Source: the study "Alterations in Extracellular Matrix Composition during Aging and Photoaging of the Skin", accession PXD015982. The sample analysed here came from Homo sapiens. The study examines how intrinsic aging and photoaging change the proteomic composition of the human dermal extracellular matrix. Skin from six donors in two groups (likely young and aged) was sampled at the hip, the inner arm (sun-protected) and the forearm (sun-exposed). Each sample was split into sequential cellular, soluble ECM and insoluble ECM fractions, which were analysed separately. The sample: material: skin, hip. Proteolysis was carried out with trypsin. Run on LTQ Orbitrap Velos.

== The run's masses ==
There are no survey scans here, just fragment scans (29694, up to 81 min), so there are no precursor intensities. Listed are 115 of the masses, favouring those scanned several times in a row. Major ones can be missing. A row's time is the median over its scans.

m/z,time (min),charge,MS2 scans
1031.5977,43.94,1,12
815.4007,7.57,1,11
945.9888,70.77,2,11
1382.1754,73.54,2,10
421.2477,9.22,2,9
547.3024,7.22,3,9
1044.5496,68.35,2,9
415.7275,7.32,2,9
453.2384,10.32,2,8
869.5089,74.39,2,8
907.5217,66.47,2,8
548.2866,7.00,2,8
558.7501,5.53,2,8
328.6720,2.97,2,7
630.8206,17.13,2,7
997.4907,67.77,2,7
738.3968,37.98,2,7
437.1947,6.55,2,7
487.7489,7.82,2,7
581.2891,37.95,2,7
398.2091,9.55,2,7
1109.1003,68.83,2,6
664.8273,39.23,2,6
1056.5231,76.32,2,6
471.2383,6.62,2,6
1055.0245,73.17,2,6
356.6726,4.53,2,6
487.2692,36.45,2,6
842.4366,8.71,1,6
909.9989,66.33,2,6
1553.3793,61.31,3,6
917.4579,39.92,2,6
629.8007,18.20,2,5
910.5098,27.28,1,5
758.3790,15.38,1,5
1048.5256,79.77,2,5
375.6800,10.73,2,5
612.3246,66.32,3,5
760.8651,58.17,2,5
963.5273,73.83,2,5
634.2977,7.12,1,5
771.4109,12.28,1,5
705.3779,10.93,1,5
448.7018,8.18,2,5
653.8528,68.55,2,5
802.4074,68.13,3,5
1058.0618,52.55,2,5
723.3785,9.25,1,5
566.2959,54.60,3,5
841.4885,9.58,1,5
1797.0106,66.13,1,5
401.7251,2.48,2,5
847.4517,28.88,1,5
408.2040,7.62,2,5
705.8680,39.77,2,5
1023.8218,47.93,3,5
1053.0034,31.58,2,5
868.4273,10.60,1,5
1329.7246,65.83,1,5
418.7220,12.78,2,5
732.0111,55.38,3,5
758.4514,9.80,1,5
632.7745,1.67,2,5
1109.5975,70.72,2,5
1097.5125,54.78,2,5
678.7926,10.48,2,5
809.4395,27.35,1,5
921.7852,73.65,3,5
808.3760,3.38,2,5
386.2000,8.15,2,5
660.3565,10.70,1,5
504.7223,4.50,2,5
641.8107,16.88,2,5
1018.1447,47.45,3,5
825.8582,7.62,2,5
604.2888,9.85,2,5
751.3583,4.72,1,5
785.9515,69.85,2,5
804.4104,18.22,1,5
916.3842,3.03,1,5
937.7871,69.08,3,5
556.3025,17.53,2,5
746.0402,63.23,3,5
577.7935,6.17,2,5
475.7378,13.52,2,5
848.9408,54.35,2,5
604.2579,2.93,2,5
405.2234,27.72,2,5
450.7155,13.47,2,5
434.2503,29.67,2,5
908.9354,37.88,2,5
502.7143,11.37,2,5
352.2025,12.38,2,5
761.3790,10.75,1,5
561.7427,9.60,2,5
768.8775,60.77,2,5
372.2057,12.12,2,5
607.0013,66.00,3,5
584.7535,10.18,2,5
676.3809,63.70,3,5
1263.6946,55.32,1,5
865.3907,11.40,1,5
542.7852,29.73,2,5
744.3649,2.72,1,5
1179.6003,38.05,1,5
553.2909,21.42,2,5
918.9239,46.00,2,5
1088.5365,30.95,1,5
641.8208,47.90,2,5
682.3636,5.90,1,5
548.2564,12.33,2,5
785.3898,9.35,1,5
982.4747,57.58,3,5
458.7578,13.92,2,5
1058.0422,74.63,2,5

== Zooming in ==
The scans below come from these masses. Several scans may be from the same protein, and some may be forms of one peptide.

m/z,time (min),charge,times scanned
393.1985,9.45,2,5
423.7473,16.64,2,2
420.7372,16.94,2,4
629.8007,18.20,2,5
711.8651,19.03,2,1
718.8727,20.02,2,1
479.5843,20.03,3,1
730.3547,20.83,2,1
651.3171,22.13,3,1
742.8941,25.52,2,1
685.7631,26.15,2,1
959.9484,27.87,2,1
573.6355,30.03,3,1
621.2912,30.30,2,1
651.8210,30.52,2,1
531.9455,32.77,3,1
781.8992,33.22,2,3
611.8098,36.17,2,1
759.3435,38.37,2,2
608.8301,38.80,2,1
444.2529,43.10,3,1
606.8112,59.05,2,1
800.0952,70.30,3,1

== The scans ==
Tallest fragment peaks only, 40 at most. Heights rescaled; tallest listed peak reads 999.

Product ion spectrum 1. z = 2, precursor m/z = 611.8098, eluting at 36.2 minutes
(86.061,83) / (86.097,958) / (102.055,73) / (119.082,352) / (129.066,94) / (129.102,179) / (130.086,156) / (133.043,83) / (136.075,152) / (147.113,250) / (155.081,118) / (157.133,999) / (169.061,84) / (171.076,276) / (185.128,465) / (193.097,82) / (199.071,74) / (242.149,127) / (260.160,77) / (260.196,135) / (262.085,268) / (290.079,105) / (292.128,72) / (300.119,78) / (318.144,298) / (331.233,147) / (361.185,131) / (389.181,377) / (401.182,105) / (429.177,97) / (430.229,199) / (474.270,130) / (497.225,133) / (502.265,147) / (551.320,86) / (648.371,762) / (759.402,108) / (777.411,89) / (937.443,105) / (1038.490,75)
Likeliest peptide: ALTC(cam)EPGYALK
Match probability: 99%
Could also be: none
Source protein: Fibulin-2 (FBLN2, P98095)
Ions assigned:
157.133 → a2
86.097 → L/I immonium
648.371 → y6
185.128 → b2
389.181 → internal PGYA
318.144 → internal PGY
262.085 → internal TC(cam)
147.113 → y1
129.102 → y1-H2O
130.086 → y1-NH3
136.075 → Y immonium
502.265 → internal PGYAL
331.233 → y3
260.196 → y2
155.081 → internal PG
759.402 → y7-H2O
937.443 → y8
290.079 → internal C(cam)E
777.411 → y7
551.320 → y5
133.043 → C(cam) immonium
1038.490 → y9
102.055 → E immonium
292.128 → internal GYA

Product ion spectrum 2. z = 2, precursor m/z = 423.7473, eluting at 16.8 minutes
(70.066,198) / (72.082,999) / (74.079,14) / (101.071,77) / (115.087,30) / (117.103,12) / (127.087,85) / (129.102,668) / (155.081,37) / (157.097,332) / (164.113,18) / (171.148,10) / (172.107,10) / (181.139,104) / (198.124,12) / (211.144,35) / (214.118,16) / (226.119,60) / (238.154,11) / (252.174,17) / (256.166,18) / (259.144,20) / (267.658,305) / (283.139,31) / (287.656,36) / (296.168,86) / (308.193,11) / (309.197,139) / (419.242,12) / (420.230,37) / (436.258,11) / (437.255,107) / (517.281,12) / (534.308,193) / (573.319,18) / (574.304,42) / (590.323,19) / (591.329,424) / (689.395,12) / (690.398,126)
Likeliest peptide: GVVGPQGAR(+6)
Match probability: 99%
Could also be: none
Source protein: Collagen alpha-2(I) chain (COL1A2, P08123)
Ions assigned:
72.082 → V immonium
129.102 → a2
591.329 → y6
157.097 → b2
267.658 → y5^2+
70.066 → P immonium
534.308 → y5
309.197 → y3
690.398 → y7
437.255 → y4
181.139 → y1
296.168 → y6^2+
127.087 → internal GP-CO
101.071 → Q immonium
226.119 → internal PQ
574.304 → y6-NH3
420.230 → y4-NH3
155.081 → internal GP
287.656 → y6-NH3^2+
283.139 → internal GPQ
259.144 → y5-NH3^2+
256.166 → b3
164.113 → y1-NH3
252.174 → y2
517.281 → y5-NH3
198.124 → internal PQ-CO
419.242 → y4-H2O
238.154 → b3-H2O

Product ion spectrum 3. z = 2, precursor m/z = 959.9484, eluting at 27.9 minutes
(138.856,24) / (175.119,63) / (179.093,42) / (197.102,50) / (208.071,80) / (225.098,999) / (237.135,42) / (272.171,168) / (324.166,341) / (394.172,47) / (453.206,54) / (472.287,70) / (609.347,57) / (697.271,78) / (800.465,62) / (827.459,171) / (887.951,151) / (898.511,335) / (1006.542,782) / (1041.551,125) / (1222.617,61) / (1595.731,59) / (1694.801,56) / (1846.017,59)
Likeliest peptide: SHVEEDTDPNSVHSIPR
Match probability: 99%
Could also be: none
Source protein: Fibulin-2 (FBLN2, P98095)
Ions assigned:
225.098 → b2
1006.542 → y9
324.166 → b3
272.171 → y2
472.287 → y4
175.119 → y1
1222.617 → y11
1595.731 → y14
609.347 → y5
1694.801 → y15
453.206 → b4
197.102 → a2
237.135 → internal HV

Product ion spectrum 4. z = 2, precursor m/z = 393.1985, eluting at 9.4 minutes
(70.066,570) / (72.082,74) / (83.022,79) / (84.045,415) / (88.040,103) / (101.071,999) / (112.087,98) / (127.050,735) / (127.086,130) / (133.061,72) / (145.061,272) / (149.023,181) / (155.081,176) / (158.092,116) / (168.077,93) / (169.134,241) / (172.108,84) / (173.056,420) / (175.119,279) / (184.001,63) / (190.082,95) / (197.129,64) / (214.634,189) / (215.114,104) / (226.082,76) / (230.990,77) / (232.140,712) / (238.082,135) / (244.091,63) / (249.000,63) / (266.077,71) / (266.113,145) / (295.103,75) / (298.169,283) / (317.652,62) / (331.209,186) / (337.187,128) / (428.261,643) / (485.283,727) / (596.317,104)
Likeliest peptide: GDQGPVGR
Match probability: 99%
Could also be: none
Source protein: Collagen alpha-2(I) chain (COL1A2, P08123)
Ions assigned:
101.071 → Q immonium
485.283 → y5
232.140 → y2
428.261 → y4
70.066 → P immonium
173.056 → b2
84.045 → Q-NH3 immonium
175.119 → y1
145.061 → a2
169.134 → internal PV-CO
214.634 → y4^2+
331.209 → y3
155.081 → internal GP
127.086 → internal GP-CO
158.092 → y1-NH3
596.317 → y6-NH3
215.114 → y2-NH3
88.040 → D immonium
112.087 → R-NH3 immonium
72.082 → V immonium
197.129 → internal PV
244.091 → internal DQ

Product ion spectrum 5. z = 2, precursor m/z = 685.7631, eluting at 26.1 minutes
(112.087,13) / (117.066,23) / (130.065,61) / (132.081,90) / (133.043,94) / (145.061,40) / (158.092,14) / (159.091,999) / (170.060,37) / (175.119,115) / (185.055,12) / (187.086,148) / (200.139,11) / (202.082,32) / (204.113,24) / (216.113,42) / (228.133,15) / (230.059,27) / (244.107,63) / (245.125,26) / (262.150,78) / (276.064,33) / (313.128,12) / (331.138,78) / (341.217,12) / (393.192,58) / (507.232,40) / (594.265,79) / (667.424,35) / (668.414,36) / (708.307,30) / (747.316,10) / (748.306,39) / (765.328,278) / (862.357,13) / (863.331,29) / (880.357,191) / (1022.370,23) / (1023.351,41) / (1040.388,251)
Likeliest peptide: SGWC(cam)DGNSNMSR
Match probability: 99%
Could also be: none
Source protein: Plakophilin-1 (PKP1, Q13835)
Ions assigned:
159.091 → W immonium
765.328 → y7
1040.388 → y9
880.357 → y8
175.119 → y1
133.043 → C(cam) immonium
594.265 → y5
331.138 → b3
262.150 → y2
244.107 → internal GW
393.192 → y3
216.113 → internal GW-CO
1023.351 → y9-NH3
507.232 → y4
145.061 → b2
748.306 → y7-NH3
276.064 → internal C(cam)D
202.082 → internal NS
708.307 → y6
863.331 → y8-NH3
245.125 → y2-NH3
1022.370 → y9-H2O
117.066 → a2
158.092 → y1-NH3
112.087 → R-NH3 immonium
313.128 → b3-H2O
747.316 → y7-H2O

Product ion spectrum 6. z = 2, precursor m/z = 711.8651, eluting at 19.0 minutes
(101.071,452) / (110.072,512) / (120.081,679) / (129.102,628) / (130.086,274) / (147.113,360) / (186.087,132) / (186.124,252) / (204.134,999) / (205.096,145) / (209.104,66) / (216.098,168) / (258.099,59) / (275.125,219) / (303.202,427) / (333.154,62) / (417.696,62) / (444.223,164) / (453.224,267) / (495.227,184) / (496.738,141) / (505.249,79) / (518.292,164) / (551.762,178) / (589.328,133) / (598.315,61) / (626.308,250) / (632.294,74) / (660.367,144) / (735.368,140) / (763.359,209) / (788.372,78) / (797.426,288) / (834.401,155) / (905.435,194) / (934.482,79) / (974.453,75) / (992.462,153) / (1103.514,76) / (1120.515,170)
Likeliest peptide: FGQGVHHAASQVGK
Match probability: 99%
Could also be: none
Source protein: Suprabasin (SBSN, Q6UWP8)
Ions assigned:
204.134 → y2
120.081 → F immonium
129.102 → y1-H2O
110.072 → H immonium
101.071 → Q immonium
303.202 → y3
147.113 → y1
797.426 → y8
130.086 → y1-NH3
453.224 → b9^2+
186.124 → y2-H2O
626.308 → b6
275.125 → internal HH
763.359 → b7
905.435 → b9
551.762 → b11-H2O^2+
1120.515 → b11
216.098 → internal SQ
518.292 → y5
834.401 → b8
992.462 → b10
205.096 → b2
660.367 → y7
496.738 → b10^2+
735.368 → a7
589.328 → y6
186.087 → internal GQ
934.482 → y9
974.453 → b10-H2O
209.104 → internal HA
333.154 → b3
417.696 → b8^2+

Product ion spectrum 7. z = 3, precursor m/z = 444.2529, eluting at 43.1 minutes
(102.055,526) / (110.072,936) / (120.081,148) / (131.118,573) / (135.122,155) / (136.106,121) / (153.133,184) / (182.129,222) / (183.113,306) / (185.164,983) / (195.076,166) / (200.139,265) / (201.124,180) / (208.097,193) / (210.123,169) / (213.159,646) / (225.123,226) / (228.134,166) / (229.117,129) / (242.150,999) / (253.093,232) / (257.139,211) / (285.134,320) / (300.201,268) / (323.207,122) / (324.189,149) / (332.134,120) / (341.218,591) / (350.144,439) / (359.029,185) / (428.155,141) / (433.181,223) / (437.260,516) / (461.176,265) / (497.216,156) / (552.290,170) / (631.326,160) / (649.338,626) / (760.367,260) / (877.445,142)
Likeliest peptide: IQVLVEPDHFK(+6)
Match probability: 99%
Could also be: none
Source protein: Galectin-3 (LGALS3, P17931)
Ions assigned:
242.150 → b2
185.164 → internal VL-CO
110.072 → H immonium
213.159 → internal VL
649.338 → y5
341.218 → b3
102.055 → E immonium
437.260 → y3
350.144 → internal PDH
285.134 → internal HF
300.201 → y2
200.139 → internal QV-CO
760.367 → y6-H2O
253.093 → internal DH
225.123 → b2-NH3
257.139 → internal HF-CO
153.133 → y1
201.124 → internal VE-CO
552.290 → y4
228.134 → internal QV
631.326 → y5-H2O
497.216 → internal PDHF
135.122 → y1-H2O
324.189 → b3-NH3
120.081 → F immonium
877.445 → y7
229.117 → internal VE
323.207 → b3-H2O
136.106 → y1-NH3

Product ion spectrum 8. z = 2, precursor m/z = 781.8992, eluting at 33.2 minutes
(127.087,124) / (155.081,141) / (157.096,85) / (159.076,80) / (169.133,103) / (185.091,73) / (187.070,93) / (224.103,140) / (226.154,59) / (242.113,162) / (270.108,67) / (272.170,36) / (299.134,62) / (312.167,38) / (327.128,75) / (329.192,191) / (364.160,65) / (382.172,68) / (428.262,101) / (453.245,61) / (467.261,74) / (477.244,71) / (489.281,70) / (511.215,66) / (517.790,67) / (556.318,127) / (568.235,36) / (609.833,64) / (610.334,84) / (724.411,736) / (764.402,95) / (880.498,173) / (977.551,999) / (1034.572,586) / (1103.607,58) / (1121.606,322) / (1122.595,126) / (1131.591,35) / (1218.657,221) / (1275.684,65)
Likeliest peptide: GETGPSGPVGPAGAVGPR
Match probability: 99%
Could also be: none
Source protein: Collagen alpha-2(I) chain (COL1A2, P08123)
Ions assigned:
977.551 → y11
724.411 → y8
1034.572 → y12
1121.606 → y13
1218.657 → y14
329.192 → y3
880.498 → y10
242.113 → internal GPS
155.081 → internal GP
224.103 → internal GPS-H2O
556.318 → y6
127.087 → internal GP-CO
428.262 → y4
764.402 → y9-NH3
187.070 → b2
157.096 → internal VG
610.334 → y7-NH3
159.076 → a2
327.128 → b4-H2O
185.091 → internal PS
489.281 → y11^2+
270.108 → b3-H2O
517.790 → y12^2+
511.215 → b6-H2O
1275.684 → y15
609.833 → y14^2+
299.134 → internal GPSG
453.245 → internal PAGAVG
312.167 → y3-NH3
568.235 → b7-H2O
272.170 → y2

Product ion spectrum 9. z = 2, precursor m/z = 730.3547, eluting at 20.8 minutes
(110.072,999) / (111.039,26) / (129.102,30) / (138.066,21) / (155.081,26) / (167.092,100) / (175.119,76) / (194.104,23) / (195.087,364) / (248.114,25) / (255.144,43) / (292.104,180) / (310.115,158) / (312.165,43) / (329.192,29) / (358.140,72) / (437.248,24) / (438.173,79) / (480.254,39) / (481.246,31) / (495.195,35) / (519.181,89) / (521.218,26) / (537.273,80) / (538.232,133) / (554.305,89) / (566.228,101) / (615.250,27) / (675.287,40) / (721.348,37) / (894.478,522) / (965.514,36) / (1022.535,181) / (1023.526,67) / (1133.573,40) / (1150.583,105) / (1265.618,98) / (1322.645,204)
Likeliest peptide: HGDQGAPGSVGPAGPR
Match probability: 99%
Could also be: none
Source protein: Collagen alpha-2(I) chain (COL1A2, P08123)
Ions assigned:
110.072 → H immonium
894.478 → y10
195.087 → b2
1322.645 → y15
1022.535 → y12
292.104 → b3-H2O
310.115 → b3
538.232 → a6
1150.583 → y13
566.228 → b6
167.092 → a2
1265.618 → y14
554.305 → y6
537.273 → y6-NH3
438.173 → b4
175.119 → y1
255.144 → y2-NH3
312.165 → y3-NH3
1133.573 → y13-NH3
480.254 → y5-NH3
721.348 → prec-H2O^2+
965.514 → y11
495.195 → b5
329.192 → y3
155.081 → internal PG

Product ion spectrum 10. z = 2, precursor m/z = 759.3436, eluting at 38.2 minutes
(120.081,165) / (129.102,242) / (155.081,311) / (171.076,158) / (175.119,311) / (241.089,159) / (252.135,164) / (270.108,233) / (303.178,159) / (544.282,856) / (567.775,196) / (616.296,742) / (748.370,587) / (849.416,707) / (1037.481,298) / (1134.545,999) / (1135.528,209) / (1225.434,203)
Likeliest peptide: GDGGPPGMTGFP(ox)GAAGR
Match probability: 70%
Could also be: none
Source protein: Collagen alpha-2(I) chain (COL1A2, P08123), if the peptide is right
Ions assigned:
1134.545 → y12
544.282 → y6
616.296 → y13^2+
849.416 → y9
748.370 → y8
155.081 → internal GP
175.119 → y1
1037.481 → y11
567.775 → y12^2+
120.081 → F immonium
252.135 → internal GPP
303.178 → y3
171.076 → internal P(ox)G

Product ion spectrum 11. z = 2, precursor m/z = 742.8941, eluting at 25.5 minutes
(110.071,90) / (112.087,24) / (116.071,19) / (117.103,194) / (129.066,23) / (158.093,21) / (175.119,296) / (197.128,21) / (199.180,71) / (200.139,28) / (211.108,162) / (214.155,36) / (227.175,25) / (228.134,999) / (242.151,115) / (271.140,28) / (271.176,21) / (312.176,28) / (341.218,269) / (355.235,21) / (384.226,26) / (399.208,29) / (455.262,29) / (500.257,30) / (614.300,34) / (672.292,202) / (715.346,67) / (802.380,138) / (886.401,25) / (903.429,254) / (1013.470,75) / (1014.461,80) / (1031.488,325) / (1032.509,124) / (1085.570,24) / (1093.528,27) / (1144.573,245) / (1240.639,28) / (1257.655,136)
Likeliest peptide: VQIIQTSTNTSHR
Match probability: 99%
Could also be: none
Source protein: Keratin, type II cytoskeletal 1b (KRT77, Q7Z794) (or a close relative)
Ions assigned:
228.134 → b2
1031.488 → y9
175.119 → y1
341.218 → b3
903.429 → y8
1144.573 → y10
211.108 → b2-NH3
802.380 → y7
1257.655 → y11
242.151 → internal QI
110.071 → H immonium
1014.461 → y9-NH3
1013.470 → y9-H2O
199.180 → internal II-CO
715.346 → y6
214.155 → internal QI-CO
614.300 → y5
500.257 → y4
399.208 → y3
200.139 → a2
312.176 → y2
227.175 → internal II
886.401 → y8-NH3
112.087 → R-NH3 immonium
158.093 → y1-NH3
355.235 → internal QII

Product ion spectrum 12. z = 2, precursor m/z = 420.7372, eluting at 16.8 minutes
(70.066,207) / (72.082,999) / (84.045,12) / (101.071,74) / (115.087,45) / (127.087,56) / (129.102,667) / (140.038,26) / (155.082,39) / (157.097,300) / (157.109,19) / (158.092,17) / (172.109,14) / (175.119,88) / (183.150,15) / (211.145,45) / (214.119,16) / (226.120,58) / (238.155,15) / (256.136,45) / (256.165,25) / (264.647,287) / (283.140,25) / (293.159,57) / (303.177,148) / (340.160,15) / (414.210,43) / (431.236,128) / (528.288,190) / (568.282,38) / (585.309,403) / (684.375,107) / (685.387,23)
Compared with scan 2, the neutral mass is about 6.02 Da lighter. Shared peaks include that scan's b2 and b3. Moved by the same mass, divided by the ion's charge: that scan's y1 to 175.119, y3 to 303.177, y4 to 431.236, y5 to 528.288, y5^2+ to 264.647.
Likeliest peptide: GVVGPQGAR
Match probability: 99%
Could also be: none
Source protein: Collagen alpha-2(I) chain (COL1A2, P08123)
Ions assigned:
72.082 → V immonium
129.102 → a2
585.309 → y6
157.097 → b2
264.647 → y5^2+
70.066 → P immonium
528.288 → y5
303.177 → y3
431.236 → y4
684.375 → y7
175.119 → y1
101.071 → Q immonium
226.120 → internal PQ
293.159 → y6^2+
127.087 → internal GP-CO
256.136 → y5-NH3^2+
414.210 → y4-NH3
155.082 → internal GP
568.282 → y6-NH3
256.165 → b3
283.140 → internal GPQ
157.109 → y1-H2O
158.092 → y1-NH3
238.155 → b3-H2O
340.160 → internal GPQG
84.045 → Q-NH3 immonium

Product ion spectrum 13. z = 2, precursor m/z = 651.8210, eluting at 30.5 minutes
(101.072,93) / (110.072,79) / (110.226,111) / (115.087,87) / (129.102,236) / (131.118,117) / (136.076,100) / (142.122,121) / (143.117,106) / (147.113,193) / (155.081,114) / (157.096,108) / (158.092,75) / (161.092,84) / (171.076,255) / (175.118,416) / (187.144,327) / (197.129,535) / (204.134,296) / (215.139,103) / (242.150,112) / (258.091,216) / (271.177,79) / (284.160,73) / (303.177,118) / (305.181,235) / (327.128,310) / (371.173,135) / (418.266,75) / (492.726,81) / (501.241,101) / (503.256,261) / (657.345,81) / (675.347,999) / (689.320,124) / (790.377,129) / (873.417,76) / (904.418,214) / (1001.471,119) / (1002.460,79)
Likeliest peptide: ITSPNDPC(cam)LTGK
Match probability: 99%
Could also be: none
Source protein: Corneodesmosin (CDSN, Q15517)
Ions assigned:
675.347 → y6
197.129 → b2-H2O
187.144 → a2
327.128 → internal PND
204.134 → y2
129.102 → y1-H2O
305.181 → y3
258.091 → internal PC(cam)
904.418 → y8
147.113 → y1
371.173 → internal PC(cam)L
790.377 → y7
1001.471 → y9
215.139 → b2
501.241 → y9^2+
492.726 → y9-NH3^2+
418.266 → y4
284.160 → b3-H2O

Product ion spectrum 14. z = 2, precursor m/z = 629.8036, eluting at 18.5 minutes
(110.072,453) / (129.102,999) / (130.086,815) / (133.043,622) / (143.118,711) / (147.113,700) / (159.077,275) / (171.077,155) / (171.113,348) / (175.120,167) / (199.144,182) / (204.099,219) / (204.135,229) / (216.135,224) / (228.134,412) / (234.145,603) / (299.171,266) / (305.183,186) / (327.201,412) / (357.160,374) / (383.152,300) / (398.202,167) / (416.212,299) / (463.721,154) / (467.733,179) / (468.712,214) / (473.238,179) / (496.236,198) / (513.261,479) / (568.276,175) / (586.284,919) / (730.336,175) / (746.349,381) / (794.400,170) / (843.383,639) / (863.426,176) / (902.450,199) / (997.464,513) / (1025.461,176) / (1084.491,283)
Likeliest peptide: C(cam)PVRPPSC(cam)ASK
Match probability: 99%
Could also be: none
Source protein: Plakophilin-1 (PKP1, Q13835)
Ions assigned:
129.102 → y1-H2O
130.086 → y1-NH3
147.113 → y1
133.043 → a1
234.145 → y2
997.464 → a9
513.261 → b4
746.349 → y7
357.160 → b3
216.135 → y2-H2O
468.712 → b8-H2O^2+
902.450 → y8
496.236 → b4-NH3
305.183 → y3
1025.461 → b9
794.400 → b7

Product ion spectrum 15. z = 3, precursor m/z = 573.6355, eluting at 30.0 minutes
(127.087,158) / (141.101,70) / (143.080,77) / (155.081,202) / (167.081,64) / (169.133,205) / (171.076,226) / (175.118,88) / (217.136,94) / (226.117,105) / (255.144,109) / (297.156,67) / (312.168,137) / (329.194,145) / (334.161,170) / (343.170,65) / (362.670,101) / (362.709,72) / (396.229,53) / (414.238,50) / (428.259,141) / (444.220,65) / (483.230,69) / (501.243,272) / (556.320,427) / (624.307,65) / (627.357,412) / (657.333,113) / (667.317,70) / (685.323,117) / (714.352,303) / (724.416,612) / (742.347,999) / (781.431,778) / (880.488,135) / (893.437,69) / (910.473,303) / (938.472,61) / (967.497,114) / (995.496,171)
Relative to scan 8, this peptide measures about 156.10 Da heavier. Shared peaks include scan 8's y3, y4, y6, y8 and y10. Shifted by that mass: that scan's b2 to 343.170 (b3 here).
Likeliest peptide: RGETGPSGPVGPAGAVGPR
Match probability: 99%
Could also be: none
Source protein: Collagen alpha-2(I) chain (COL1A2, P08123)
Ions assigned:
742.347 → b8
781.431 → y9
724.416 → y8
556.320 → y6
627.357 → y7
910.473 → a10
714.352 → a8
501.243 → b5
155.081 → internal GP
995.496 → b11
334.161 → b7-H2O^2+
127.087 → internal GP-CO
329.194 → y3
428.259 → y4
312.168 → y3-NH3
880.488 → y10
685.323 → b7
967.497 → a11
657.333 → a7
255.144 → y2-NH3
226.117 → internal GPA
362.670 → b8-H2O^2+
175.118 → y1
362.709 → y8^2+
667.317 → b7-H2O
483.230 → b5-H2O
297.156 → internal PAGA
343.170 → b3
444.220 → b4
938.472 → b10

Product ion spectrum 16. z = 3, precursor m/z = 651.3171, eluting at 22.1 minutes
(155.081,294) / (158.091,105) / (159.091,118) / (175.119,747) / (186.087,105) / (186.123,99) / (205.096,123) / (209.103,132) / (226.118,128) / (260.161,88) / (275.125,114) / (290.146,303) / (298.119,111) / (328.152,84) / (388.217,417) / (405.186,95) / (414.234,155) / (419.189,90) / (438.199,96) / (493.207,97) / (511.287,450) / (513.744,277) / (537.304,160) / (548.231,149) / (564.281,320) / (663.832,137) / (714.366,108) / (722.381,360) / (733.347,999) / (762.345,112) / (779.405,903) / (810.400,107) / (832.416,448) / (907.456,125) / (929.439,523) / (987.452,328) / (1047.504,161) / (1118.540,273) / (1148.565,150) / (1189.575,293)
Against scan 6, this peptide measures about 529.21 Da heavier. Recurring here: that scan's b2. Moved by the same mass: scan 6's y2 to 733.347 (y6 here), y3 to 832.416 (y7 here), y5 to 1047.504 (y9 here), y6 to 1118.540 (y10 here), y7 to 1189.575 (y11 here).
Likeliest peptide: FGQGVHHAASQVGKEEDR
Match probability: 99%
Could also be: none
Source protein: Suprabasin (SBSN, Q6UWP8)
Ions assigned:
733.347 → y6
175.119 → y1
832.416 → y7
290.146 → y2
1189.575 → y11
1118.540 → y10
1047.504 → y9
414.234 → internal VGKE
548.231 → y4
205.096 → b2
810.400 → y15^2+
158.091 → y1-NH3
419.189 → y3

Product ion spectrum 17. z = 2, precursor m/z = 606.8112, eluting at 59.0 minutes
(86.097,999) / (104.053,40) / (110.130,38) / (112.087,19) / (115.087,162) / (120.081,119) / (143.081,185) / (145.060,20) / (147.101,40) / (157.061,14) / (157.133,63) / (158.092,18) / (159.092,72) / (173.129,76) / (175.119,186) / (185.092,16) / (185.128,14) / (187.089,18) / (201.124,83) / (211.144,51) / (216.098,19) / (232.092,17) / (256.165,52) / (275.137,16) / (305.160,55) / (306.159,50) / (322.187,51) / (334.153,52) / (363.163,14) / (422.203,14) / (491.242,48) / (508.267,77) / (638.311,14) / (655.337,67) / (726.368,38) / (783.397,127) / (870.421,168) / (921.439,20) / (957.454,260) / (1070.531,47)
Likeliest peptide: AALSSGAFWFR
Match probability: 99%
Could also be: none
Source protein: Microfibril-associated glycoprotein 4 (MFAP4, P55083)
Ions assigned:
86.097 → L/I immonium
957.454 → y8
175.119 → y1
143.081 → b2
870.421 → y7
115.087 → a2
783.397 → y6
120.081 → F immonium
201.124 → internal LS
508.267 → y3
173.129 → internal LS-CO
159.092 → W immonium
655.337 → y4
157.133 → internal AL-CO
305.160 → y2-NH3
256.165 → b3
334.153 → internal FW
322.187 → y2
306.159 → internal FW-CO
491.242 → y3-NH3
1070.531 → y9
726.368 → y5
145.060 → internal SG
112.087 → R-NH3 immonium
216.098 → internal SGA
158.092 → y1-NH3
232.092 → internal SSG
185.128 → internal AL
638.311 → y4-NH3
363.163 → internal SGAF

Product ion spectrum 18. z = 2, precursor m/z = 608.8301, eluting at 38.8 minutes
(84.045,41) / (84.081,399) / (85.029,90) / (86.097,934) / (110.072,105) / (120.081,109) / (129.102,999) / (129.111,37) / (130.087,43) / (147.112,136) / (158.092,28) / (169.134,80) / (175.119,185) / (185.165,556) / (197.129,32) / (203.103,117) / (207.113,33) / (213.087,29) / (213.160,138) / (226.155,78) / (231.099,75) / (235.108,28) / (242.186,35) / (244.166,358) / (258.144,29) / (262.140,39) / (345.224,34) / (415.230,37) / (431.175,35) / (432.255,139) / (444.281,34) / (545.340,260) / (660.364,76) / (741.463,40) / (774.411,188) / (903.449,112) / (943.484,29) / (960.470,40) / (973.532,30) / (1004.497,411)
Likeliest peptide: VITENDISGIR
Match probability: 99%
Could also be: none
Source protein: Isoform 3 of Dystonin (DST, Q03001-3)
Ions assigned:
86.097 → L/I immonium
185.165 → a2
1004.497 → y9
545.340 → y5
774.411 → y7
175.119 → y1
432.255 → y4
213.160 → b2
203.103 → internal TE-CO
903.449 → y8
660.364 → y6
231.099 → internal TE
84.045 → E-H2O immonium
415.230 → y4-NH3
345.224 → y3
213.087 → internal TE-H2O
258.144 → internal ISG
158.092 → y1-NH3

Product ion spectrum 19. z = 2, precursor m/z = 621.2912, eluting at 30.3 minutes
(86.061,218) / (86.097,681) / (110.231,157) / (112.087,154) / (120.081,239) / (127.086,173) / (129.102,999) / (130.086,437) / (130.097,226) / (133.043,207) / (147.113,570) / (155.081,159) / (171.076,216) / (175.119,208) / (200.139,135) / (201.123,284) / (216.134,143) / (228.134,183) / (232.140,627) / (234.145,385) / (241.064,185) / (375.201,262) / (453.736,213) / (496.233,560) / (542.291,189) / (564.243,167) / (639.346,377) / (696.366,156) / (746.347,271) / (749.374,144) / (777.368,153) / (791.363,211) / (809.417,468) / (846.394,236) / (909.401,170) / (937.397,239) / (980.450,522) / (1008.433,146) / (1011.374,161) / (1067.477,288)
Against scan 14, this peptide measures about 17.02 Da lighter. Shared peaks include that scan's y1, y2 and y7. Moved by the same mass: scan 14's b4 to 496.233, b7 to 777.368, b9 to 1008.433.
Likeliest peptide: C(pyrocam)PVRPPSC(cam)ASK
Match probability: 75%
Could also be: none
Source protein: Plakophilin-1 (PKP1, Q13835), if the peptide is right
Ions assigned:
129.102 → y1-H2O
147.113 → y1
496.233 → b4
130.086 → y1-NH3
234.145 → y2
746.347 → y7
937.397 → b8
133.043 → C(cam) immonium
241.064 → b2
909.401 → a8
112.087 → R-NH3 immonium
777.368 → b7
1008.433 → b9
749.374 → a7
216.134 → y2-H2O

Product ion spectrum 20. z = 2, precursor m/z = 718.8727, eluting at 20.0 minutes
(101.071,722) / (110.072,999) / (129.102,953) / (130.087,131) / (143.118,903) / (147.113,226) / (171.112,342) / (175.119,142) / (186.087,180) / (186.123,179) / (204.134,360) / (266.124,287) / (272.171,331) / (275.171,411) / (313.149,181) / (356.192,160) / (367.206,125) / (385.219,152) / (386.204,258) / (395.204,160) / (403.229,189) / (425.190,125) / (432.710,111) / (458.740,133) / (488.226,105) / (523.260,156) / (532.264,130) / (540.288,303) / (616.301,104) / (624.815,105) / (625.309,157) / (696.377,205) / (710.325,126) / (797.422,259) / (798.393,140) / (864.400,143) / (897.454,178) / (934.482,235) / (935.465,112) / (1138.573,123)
Likeliest peptide: AVQGFHTGVHQAGK
Match probability: 99%
Could also be: none
Source protein: Suprabasin (SBSN, Q6UWP8)
Ions assigned:
110.072 → H immonium
129.102 → y1-H2O
143.118 → a2
101.071 → Q immonium
275.171 → y3
204.134 → y2
171.112 → b2
540.288 → y5
266.124 → internal HQ
797.422 → y8
386.204 → y4-NH3
934.482 → y9
147.113 → y1
696.377 → y7
403.229 → y4
186.087 → internal QG
186.123 → y2-H2O
897.454 → b9
395.204 → internal HTGV
356.192 → b4
625.309 → y12-NH3^2+
523.260 → y5-NH3
385.219 → y4-H2O
798.393 → b8
458.740 → y9-H2O^2+
130.087 → y1-NH3
1138.573 → y11
624.815 → y12-H2O^2+

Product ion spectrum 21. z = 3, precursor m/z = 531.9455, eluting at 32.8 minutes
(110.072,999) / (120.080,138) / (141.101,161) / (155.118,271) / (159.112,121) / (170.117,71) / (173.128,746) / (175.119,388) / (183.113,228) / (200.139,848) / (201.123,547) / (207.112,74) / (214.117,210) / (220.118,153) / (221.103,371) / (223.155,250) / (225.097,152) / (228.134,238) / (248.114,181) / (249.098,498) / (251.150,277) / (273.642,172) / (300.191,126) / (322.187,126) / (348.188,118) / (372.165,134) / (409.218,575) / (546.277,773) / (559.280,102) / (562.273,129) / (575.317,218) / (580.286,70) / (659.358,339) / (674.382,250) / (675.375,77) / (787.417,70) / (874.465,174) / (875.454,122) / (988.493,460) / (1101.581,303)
Likeliest peptide: NIQHLNSQIHSFR
Match probability: 99%
Could also be: none
Source protein: Isoform 3 of Dystonin (DST, Q03001-3)
Ions assigned:
110.072 → H immonium
200.139 → a2
546.277 → y4
409.218 → y3
988.493 → y8
175.119 → y1
659.358 → y5
1101.581 → y9
251.150 → internal HL
223.155 → internal HL-CO
228.134 → b2
273.642 → y4^2+
225.097 → internal HS
120.080 → F immonium
372.165 → internal HSF
322.187 → y2
787.417 → y6

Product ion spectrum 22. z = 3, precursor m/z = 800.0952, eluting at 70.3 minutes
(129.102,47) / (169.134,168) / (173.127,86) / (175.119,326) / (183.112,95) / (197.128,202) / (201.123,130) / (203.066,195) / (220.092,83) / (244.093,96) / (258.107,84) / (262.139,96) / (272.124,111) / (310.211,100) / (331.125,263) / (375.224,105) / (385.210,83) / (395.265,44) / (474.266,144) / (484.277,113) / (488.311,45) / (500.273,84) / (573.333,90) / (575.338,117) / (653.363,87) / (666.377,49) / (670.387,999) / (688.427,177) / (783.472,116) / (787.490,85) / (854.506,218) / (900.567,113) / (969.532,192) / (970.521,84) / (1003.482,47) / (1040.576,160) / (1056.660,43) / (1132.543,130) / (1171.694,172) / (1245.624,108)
Likeliest peptide: LSSTDELKEELIADALPVLADR
Match probability: 99%
Could also be: none
Source protein: Plakophilin-1 (PKP1, Q13835)
Ions assigned:
670.387 → y6
175.119 → y1
854.506 → y8
197.128 → internal PV
969.532 → y9
169.134 → internal PV-CO
1040.576 → y10
474.266 → y4
1132.543 → b10
201.123 → b2
783.472 → y7
1245.624 → b11
310.211 → internal LPV
183.112 → b2-H2O
573.333 → y5
653.363 → y6-NH3
173.127 → a2
500.273 → internal ELKE
258.107 → internal ADA
1003.482 → b9

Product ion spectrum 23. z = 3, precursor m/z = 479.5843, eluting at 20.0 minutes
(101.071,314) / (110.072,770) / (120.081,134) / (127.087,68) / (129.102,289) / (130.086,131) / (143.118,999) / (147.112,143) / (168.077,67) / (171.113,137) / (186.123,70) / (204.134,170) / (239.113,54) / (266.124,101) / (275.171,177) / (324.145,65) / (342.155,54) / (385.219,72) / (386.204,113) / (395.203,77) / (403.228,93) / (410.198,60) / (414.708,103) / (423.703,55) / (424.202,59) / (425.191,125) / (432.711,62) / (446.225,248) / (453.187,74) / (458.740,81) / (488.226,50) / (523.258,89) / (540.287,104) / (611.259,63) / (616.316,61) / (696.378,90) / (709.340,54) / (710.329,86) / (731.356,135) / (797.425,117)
Same neutral mass as scan 20, at another charge and at about the same time. The peaks in common include scan 20's b2, y1, y2, y3, y4, y5, y7 and y8.
Likeliest peptide: AVQGFHTGVHQAGK
Match probability: 99%
Could also be: none
Source protein: Suprabasin (SBSN, Q6UWP8)
Ions assigned:
143.118 → a2
110.072 → H immonium
101.071 → Q immonium
129.102 → y1-H2O
275.171 → y3
204.134 → y2
147.112 → y1
171.113 → b2
120.081 → F immonium
130.086 → y1-NH3
797.425 → y8
386.204 → y4-NH3
540.287 → y5
266.124 → internal HQ
403.228 → y4
696.378 → y7
523.258 → y5-NH3
458.740 → y9-H2O^2+
395.203 → internal HTGV
385.219 → y4-H2O
186.123 → y2-H2O
239.113 → internal HT
342.155 → internal GFH

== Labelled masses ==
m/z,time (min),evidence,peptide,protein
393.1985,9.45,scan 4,GDQGPVGR,COL1A2
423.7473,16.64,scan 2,GVVGPQGAR(+6),COL1A2
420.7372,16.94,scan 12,GVVGPQGAR,COL1A2
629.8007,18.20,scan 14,C(cam)PVRPPSC(cam)ASK,PKP1
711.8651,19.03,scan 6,FGQGVHHAASQVGK,SBSN
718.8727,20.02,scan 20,AVQGFHTGVHQAGK,SBSN
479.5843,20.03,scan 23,AVQGFHTGVHQAGK,SBSN
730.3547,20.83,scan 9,HGDQGAPGSVGPAGPR,COL1A2
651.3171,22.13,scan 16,FGQGVHHAASQVGKEEDR,SBSN
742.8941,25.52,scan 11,VQIIQTSTNTSHR,KRT77 (or a close relative)
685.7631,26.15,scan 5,SGWC(cam)DGNSNMSR,PKP1
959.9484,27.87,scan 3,SHVEEDTDPNSVHSIPR,FBLN2
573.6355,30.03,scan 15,RGETGPSGPVGPAGAVGPR,COL1A2
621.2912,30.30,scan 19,C(pyrocam)PVRPPSC(cam)ASK (uncertain),"PKP1, if the peptide is right"
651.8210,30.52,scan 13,ITSPNDPC(cam)LTGK,CDSN
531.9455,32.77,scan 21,NIQHLNSQIHSFR,DST
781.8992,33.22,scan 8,GETGPSGPVGPAGAVGPR,COL1A2
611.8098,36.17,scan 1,ALTC(cam)EPGYALK,FBLN2
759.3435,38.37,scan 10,GDGGPPGMTGFP(ox)GAAGR (uncertain),"COL1A2, if the peptide is right"
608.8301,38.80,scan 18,VITENDISGIR,DST
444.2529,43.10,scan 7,IQVLVEPDHFK(+6),LGALS3
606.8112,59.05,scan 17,AALSSGAFWFR,MFAP4
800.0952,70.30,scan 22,LSSTDELKEELIADALPVLADR,PKP1

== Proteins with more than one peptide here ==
- Scans 1 and 3: 2 peptides of Fibulin-2 (FBLN2, P98095). These scans cover residues 415-431 and 748-758 of its 1184 residues.
- Scans 2, 4, 8, 9, 12 and 15: 5 peptides of Collagen alpha-2(I) chain (COL1A2, P08123). These scans cover residues 157-165, 823-830, 978-996 and 1038-1053 of its 1366 residues. Scan 10 may belong here too.
- Scans 5, 14 and 22: 3 peptides of Plakophilin-1 (PKP1, Q13835). These scans cover residues 199-209, 357-378 and 384-395 of its 747 residues. Scan 19 may belong here too.
- Scans 6, 16, 20 and 23: 3 peptides of Suprabasin (SBSN, Q6UWP8). These scans cover residues 386-403 and 476-489 of its 590 residues.
- Scans 18 and 21: 2 peptides of Isoform 3 of Dystonin (DST, Q03001-3). These scans cover residues 1500-1512 and 1766-1776 of its 2649 residues.